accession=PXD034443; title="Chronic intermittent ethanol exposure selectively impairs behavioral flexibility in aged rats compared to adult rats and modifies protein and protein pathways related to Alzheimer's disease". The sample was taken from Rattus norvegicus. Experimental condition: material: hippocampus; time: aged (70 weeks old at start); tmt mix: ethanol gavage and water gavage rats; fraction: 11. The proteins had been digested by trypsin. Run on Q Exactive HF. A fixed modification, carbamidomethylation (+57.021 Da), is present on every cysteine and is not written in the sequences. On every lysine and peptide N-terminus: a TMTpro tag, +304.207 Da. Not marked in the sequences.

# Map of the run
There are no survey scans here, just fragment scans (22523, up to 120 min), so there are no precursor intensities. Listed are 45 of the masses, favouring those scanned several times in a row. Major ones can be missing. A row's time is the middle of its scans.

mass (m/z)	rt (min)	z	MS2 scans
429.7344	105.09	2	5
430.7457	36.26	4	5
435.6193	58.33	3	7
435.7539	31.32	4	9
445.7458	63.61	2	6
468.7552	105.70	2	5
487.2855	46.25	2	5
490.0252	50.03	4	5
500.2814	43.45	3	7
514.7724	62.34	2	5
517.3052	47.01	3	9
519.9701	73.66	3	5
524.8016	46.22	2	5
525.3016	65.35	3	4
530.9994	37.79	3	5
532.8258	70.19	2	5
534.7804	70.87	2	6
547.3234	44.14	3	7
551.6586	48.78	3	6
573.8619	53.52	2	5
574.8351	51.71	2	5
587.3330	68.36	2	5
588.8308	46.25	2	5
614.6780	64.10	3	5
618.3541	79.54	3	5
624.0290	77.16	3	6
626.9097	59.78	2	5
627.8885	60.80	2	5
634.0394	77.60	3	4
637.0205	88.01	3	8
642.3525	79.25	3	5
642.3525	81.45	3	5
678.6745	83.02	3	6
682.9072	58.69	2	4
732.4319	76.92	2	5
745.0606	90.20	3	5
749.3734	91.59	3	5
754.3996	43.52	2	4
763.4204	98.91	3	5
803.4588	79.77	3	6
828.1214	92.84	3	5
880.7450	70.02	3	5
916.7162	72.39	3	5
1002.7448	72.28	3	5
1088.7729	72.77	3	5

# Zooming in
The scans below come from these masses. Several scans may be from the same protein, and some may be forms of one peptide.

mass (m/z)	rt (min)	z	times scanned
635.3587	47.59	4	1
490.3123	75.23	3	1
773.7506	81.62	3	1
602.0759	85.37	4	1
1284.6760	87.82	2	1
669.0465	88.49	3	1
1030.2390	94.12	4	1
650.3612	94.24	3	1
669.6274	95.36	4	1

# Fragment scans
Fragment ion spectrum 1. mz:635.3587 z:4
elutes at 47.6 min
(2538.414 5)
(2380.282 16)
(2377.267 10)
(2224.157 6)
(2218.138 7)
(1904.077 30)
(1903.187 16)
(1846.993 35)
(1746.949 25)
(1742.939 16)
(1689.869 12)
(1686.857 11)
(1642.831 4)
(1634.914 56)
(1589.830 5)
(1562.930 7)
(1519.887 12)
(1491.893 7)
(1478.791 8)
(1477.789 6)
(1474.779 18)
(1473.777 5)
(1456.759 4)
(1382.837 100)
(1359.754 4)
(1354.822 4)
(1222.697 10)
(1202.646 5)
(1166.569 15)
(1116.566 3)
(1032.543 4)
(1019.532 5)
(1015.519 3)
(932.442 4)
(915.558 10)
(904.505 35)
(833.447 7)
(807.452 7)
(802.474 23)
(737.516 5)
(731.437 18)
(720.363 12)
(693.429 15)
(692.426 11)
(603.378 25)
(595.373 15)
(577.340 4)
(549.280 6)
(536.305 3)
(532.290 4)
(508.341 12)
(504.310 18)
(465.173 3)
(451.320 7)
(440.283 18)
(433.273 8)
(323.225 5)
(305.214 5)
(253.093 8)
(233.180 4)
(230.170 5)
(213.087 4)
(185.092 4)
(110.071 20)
Assignment: no peptide assigned

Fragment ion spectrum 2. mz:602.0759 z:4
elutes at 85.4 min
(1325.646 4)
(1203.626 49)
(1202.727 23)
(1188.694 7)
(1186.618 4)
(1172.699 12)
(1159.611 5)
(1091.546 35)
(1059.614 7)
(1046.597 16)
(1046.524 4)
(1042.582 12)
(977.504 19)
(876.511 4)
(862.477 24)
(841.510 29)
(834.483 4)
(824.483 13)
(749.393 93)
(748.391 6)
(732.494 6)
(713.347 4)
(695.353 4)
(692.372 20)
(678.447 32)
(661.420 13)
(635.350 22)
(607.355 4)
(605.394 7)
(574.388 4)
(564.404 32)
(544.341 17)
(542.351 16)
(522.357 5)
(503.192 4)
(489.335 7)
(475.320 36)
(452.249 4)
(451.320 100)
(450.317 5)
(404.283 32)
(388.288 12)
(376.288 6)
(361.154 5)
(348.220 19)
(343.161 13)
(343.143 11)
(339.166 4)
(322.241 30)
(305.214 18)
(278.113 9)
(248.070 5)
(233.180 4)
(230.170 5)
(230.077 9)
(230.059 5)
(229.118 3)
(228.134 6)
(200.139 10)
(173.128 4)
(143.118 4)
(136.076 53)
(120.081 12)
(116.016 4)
Assignment: VACGGLDNICSIYNLK
Conf.: secure
Explained peaks:
- 136.076: Y immonium
- 200.139: int(NI-CO)
- 228.134: int(NI)
- 229.118: int(LD)
- 230.059: int(CS-H2O)
- 230.077: int(DN)
- 248.070: int(CS)
- 278.113: int(YN)
- 305.214: whole tag
- 343.143: int(ICS-H2O)
- 343.161: int(LDN)
- 361.154: int(ICS)
- 376.288: a1
- 404.283: b1
- 451.320: y1
- 475.320: b2
- 503.192: int(DNIC)
- 564.404: y2
- 607.355: a3
- 635.350: b3
- 661.420: y3-NH3
- 678.447: y3
- 692.372: b4
- 749.393: b5
- 824.483: y4-NH3
- 834.483: a6
- 841.510: y4
- 862.477: b6
- 977.504: b7
- 1091.546: b8
- 1186.618: b9-H2O

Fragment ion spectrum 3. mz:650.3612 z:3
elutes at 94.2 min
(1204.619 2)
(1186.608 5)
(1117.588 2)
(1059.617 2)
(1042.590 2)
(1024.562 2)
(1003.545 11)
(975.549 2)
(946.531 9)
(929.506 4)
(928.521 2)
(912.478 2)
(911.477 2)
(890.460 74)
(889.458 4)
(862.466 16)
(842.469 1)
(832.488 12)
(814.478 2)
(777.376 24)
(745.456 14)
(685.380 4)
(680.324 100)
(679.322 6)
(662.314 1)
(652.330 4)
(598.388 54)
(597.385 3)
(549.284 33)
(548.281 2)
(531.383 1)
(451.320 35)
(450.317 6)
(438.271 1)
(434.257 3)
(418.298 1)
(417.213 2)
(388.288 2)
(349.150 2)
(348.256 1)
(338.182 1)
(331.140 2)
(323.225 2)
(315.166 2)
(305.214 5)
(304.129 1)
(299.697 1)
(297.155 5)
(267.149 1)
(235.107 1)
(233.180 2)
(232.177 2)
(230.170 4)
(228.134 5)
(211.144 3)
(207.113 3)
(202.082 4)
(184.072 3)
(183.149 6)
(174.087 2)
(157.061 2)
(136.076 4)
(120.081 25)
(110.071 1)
Assignment: EDMPIINSFFK
Conf.: secure
Explained peaks:
- 120.081: F immonium
- 174.087: int(NS-CO)
- 183.149: int(PI-CO)
- 184.072: int(NS-H2O)
- 202.082: int(NS)
- 207.113: int(SF-CO)
- 211.144: int(PI)
- 228.134: int(IN)
- 235.107: int(SF)
- 297.155: int(INS-H2O)
- 299.697: y2^2
- 305.214: whole tag
- 315.166: int(INS)
- 331.140: int(NSF-H2O)
- 349.150: int(NSF)
- 434.257: b1
- 438.271: int(PIIN)
- 451.320: y1
- 549.284: b2
- 598.388: y2
- 652.330: a3
- 662.314: b3-H2O
- 680.324: b3
- 745.456: y3
- 777.376: b4
- 814.478: y4-H2O
- 832.488: y4
- 862.466: a5
- 890.460: b5
- 928.521: y5-H2O
- 929.506: y5-NH3
- 946.531: y5
- 975.549: a6
- 1003.545: b6
- 1042.590: y6-NH3
- 1059.617: y6
- 1117.588: b7
- 1186.608: b8-H2O
- 1204.619: b8

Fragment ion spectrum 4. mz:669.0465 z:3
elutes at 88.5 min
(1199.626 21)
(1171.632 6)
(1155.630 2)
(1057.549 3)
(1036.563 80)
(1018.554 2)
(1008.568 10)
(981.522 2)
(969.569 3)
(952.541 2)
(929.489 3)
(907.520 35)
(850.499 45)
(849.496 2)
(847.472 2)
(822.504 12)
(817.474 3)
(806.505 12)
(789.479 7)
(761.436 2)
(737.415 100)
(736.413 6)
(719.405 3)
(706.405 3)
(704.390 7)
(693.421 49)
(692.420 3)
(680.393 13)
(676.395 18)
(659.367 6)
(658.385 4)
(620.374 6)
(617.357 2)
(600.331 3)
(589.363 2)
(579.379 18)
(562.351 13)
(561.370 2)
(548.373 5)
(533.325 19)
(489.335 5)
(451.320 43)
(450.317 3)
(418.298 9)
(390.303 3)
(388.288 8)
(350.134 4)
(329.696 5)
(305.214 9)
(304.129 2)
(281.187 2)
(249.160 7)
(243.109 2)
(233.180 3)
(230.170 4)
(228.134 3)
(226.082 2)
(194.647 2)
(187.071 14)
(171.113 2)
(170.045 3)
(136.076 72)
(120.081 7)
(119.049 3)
Assignment: LDFGIGEYINQK
Conf.: secure
Explained peaks:
- 120.081: F immonium
- 136.076: Y immonium
- 171.113: int(GI)
- 187.071: int(GE)
- 228.134: int(IN)
- 243.109: int(NQ)
- 305.214: whole tag
- 350.134: int(GEY)
- 390.303: a1
- 418.298: b1
- 451.320: y1
- 533.325: b2
- 561.370: y2-H2O
- 562.351: y2-NH3
- 579.379: y2
- 676.395: y3-NH3
- 680.393: b3
- 693.421: y3
- 719.405: b4-H2O
- 737.415: b4
- 789.479: y4-NH3
- 806.505: y4
- 822.504: a5
- 850.499: b5
- 907.520: b6
- 952.541: y5-NH3
- 969.569: y5
- 1008.568: a7
- 1018.554: b7-H2O
- 1036.563: b7
- 1155.630: y7
- 1171.632: a8
- 1199.626: b8

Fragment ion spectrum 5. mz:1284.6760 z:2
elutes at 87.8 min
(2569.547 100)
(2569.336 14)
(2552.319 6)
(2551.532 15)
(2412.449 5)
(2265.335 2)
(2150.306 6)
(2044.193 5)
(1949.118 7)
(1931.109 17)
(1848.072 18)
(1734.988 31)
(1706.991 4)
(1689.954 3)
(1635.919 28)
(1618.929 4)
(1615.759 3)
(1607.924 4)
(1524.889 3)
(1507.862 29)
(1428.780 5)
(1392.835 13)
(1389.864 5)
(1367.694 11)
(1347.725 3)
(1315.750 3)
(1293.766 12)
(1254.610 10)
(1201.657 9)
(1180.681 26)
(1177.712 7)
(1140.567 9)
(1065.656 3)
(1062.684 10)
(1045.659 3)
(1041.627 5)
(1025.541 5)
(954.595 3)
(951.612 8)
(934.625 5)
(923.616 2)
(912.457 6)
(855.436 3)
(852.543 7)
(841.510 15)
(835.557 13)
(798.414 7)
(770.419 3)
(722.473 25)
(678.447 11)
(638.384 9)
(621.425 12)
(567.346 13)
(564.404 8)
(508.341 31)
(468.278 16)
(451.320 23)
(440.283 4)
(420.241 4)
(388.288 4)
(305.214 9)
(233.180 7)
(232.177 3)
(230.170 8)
Against scan 2, the neutral mass is about 163.06 Da heavier. The peaks in common include that scan's y1, y2, y3 and y4. Shifted by that mass: scan 2's b1 to 567.346 (b2 here), b2 to 638.384 (b3 here), b3 to 798.414 (b4 here), b4 to 855.436 (b5 here), b5 to 912.457 (b6 here).
Assignment: YVACGGLDNICSIYNLK
Conf.: secure
Explained peaks:
- 305.214: whole tag
- 440.283: a1
- 451.320: y1
- 468.278: b1
- 564.404: y2
- 567.346: b2
- 638.384: b3
- 678.447: y3
- 770.419: a4
- 798.414: b4
- 841.510: y4
- 855.436: b5
- 912.457: b6
- 954.595: y5
- 1025.541: b7
- 1041.627: y6
- 1140.567: b8
- 1201.657: y7
- 1254.610: b9
- 1367.694: b10
- 1428.780: y9

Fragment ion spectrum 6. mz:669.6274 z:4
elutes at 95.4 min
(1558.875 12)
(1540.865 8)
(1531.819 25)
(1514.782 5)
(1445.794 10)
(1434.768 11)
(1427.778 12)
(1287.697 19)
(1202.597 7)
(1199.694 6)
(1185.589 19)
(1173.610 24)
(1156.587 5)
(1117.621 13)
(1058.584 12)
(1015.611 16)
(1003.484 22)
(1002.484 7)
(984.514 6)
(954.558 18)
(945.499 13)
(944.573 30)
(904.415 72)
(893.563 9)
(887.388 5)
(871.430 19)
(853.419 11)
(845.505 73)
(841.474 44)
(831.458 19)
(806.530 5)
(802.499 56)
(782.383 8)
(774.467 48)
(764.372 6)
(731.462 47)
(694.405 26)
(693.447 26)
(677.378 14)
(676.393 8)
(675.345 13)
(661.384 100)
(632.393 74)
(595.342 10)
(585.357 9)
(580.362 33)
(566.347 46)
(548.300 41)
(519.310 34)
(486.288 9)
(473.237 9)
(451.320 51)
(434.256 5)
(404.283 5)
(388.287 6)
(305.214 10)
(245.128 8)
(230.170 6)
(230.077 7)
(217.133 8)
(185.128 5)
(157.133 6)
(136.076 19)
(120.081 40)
Assignment: ENIIAVATTNNLYIFQDK
Conf.: secure
Explained peaks:
- 120.081: F immonium
- 136.076: Y immonium
- 157.133: int(IA-CO)
- 185.128: int(IA)
- 305.214: whole tag
- 434.256: b1
- 451.320: y1
- 548.300: b2
- 566.347: y2
- 661.384: b3
- 676.393: y3-H2O
- 677.378: y3-NH3
- 694.405: y3
- 774.467: b4
- 841.474: y4
- 845.505: b5
- 944.573: b6
- 954.558: y5
- 1015.611: b7
- 1117.621: y6
- 1199.694: b9-H2O
- 1427.778: b11-H2O
- 1445.794: b11
- 1540.865: b12-H2O
- 1558.875: b12

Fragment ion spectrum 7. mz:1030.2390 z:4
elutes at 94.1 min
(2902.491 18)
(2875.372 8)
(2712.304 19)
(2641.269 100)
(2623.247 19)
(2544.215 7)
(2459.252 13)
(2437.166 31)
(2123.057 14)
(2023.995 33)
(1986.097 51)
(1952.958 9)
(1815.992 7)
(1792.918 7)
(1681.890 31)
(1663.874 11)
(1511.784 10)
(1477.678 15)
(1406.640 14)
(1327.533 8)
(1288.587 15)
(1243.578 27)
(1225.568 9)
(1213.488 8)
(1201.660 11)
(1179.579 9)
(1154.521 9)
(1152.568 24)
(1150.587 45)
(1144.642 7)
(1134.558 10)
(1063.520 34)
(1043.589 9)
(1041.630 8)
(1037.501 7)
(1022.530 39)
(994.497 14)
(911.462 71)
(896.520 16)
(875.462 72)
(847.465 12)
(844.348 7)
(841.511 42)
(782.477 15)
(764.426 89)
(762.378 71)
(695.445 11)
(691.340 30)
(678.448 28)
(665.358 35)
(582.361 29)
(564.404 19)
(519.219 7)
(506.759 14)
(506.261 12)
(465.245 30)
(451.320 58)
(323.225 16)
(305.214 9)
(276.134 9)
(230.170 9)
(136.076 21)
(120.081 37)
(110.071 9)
Compared with scan 5, the neutral mass is about 1549.59 Da heavier. Shared peaks include that scan's y1, y2, y3, y4, y6 and y7.
Assignment: SSWVM[+15.9949]TCAYAPSGNYVACGGLDNICSIYNLK + a sodium ion in place of a proton (+21.982 Da) (site open)
Conf.: probable
Explained peaks:
- 136.076: Y immonium
- 305.214: whole tag
- 451.320: y1
- 519.219: int(PSGNY)
- 564.404: y2
- 665.358: b3
- 678.448: y3
- 764.426: b4
- 841.511: y4
- 847.465: b5-CH4SO
- 911.462: b5
- 994.497: b6-H2O
- 1041.630: y6
- 1134.558: y17-H2O^2
- 1154.521: b7-H2O
- 1179.579: b8-CH4SO
- 1201.660: y7
- 1225.568: b8-H2O
- 1243.578: b8
- 1406.640: b9
- 1477.678: b10
- 1792.918: y13
- 1952.958: y14
- 2023.995: y15
- 2123.057: y16
- 2544.215: y20
- 2623.247: y21-H2O
- 2641.269: y21
- 2712.304: y22
- 2875.372: y23

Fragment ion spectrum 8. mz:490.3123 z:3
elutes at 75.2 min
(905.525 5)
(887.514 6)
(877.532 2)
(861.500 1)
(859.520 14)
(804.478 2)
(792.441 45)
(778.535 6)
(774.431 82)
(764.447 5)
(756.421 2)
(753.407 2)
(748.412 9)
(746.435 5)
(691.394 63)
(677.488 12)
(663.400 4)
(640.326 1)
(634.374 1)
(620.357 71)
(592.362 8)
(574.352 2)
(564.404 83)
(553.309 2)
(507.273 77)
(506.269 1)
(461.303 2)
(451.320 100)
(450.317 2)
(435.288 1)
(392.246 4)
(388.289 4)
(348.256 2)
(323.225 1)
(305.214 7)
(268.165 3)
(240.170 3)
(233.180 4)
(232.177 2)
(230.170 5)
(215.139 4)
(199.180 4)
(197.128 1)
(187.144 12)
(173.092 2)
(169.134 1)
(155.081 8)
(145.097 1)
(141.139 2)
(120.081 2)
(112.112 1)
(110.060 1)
Assignment: SDIATLLK
Conf.: secure
Explained peaks:
- 145.097: int(AT-CO)
- 155.081: int(AT-H2O)
- 173.092: int(AT)
- 187.144: int(TL-CO)
- 197.128: int(TL-H2O)
- 215.139: int(TL)
- 305.214: whole tag
- 392.246: b1
- 451.320: y1
- 507.273: b2
- 564.404: y2
- 592.362: a3
- 620.357: b3
- 663.400: a4
- 677.488: y3
- 691.394: b4
- 764.447: a5
- 774.431: b5-H2O
- 778.535: y4
- 792.441: b5
- 877.532: a6
- 887.514: b6-H2O
- 905.525: b6

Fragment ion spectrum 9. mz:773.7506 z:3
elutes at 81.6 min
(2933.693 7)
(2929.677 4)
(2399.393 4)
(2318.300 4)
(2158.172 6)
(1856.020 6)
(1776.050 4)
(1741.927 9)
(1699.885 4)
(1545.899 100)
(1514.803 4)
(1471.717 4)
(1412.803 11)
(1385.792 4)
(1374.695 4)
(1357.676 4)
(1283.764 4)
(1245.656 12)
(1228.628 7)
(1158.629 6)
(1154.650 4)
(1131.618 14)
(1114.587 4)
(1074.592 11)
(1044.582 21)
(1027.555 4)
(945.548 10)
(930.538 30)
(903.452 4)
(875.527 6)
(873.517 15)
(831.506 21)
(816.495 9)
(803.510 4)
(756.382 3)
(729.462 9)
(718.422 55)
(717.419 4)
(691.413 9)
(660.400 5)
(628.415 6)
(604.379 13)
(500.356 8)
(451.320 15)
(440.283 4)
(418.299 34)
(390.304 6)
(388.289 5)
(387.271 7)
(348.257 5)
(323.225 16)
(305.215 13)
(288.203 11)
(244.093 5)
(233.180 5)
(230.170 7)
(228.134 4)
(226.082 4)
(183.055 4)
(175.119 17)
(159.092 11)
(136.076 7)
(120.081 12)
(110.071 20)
Assignment: IWNLNENSNGGSTQLVLR
Conf.: secure
Explained peaks:
- 159.092: W immonium
- 175.119: y1
- 226.082: int(NE-H2O)
- 228.134: int(NL)
- 244.093: int(NE)
- 288.203: y2
- 305.215: whole tag
- 387.271: y3
- 390.304: a1
- 418.299: b1
- 500.356: y4
- 604.379: b2
- 628.415: y5
- 718.422: b3
- 729.462: y6
- 803.510: a4
- 816.495: y7
- 831.506: b4
- 873.517: y8
- 930.538: y9
- 945.548: b5
- 1027.555: y10-NH3
- 1044.582: y10
- 1074.592: b6
- 1114.587: y11-NH3
- 1131.618: y11
- 1228.628: y12-NH3
- 1245.656: y12
- 1357.676: y13-NH3
- 1374.695: y13
- 1471.717: y14-NH3

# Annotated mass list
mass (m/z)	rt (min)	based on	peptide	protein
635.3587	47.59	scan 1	no label	-
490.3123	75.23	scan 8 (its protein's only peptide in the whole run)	SDIATLLK	Usp15 (rests on one peptide)
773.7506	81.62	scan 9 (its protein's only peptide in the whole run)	IWNLNENSNGGSTQLVLR	Tbl1x (rests on one peptide)
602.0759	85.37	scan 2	VACGGLDNICSIYNLK	Gnb1 (or a close relative)
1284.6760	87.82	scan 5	YVACGGLDNICSIYNLK	Gnb1 (or a close relative)
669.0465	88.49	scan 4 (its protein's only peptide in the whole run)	LDFGIGEYINQK	Retreg1 (rests on one peptide)
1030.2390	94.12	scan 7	SSWVM[+15.9949]TCAYAPSGNYVACGGLDNICSIYNLK and a sodium ion in place of a proton (+21.982 Da), position not fixed by the fragments	Gnb1 (or a close relative)
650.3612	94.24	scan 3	EDMPIINSFFK	Mia3
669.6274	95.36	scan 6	ENIIAVATTNNLYIFQDK	Ppp2r2a

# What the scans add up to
- Scans 2, 5 and 7: 3 peptides of Guanine nucleotide-binding protein G(I)/G(S)/G(T) subunit beta-1 (Gnb1, P54311). These scans cover residues 97-127 of its 340 residues. Each could also come from a close relative.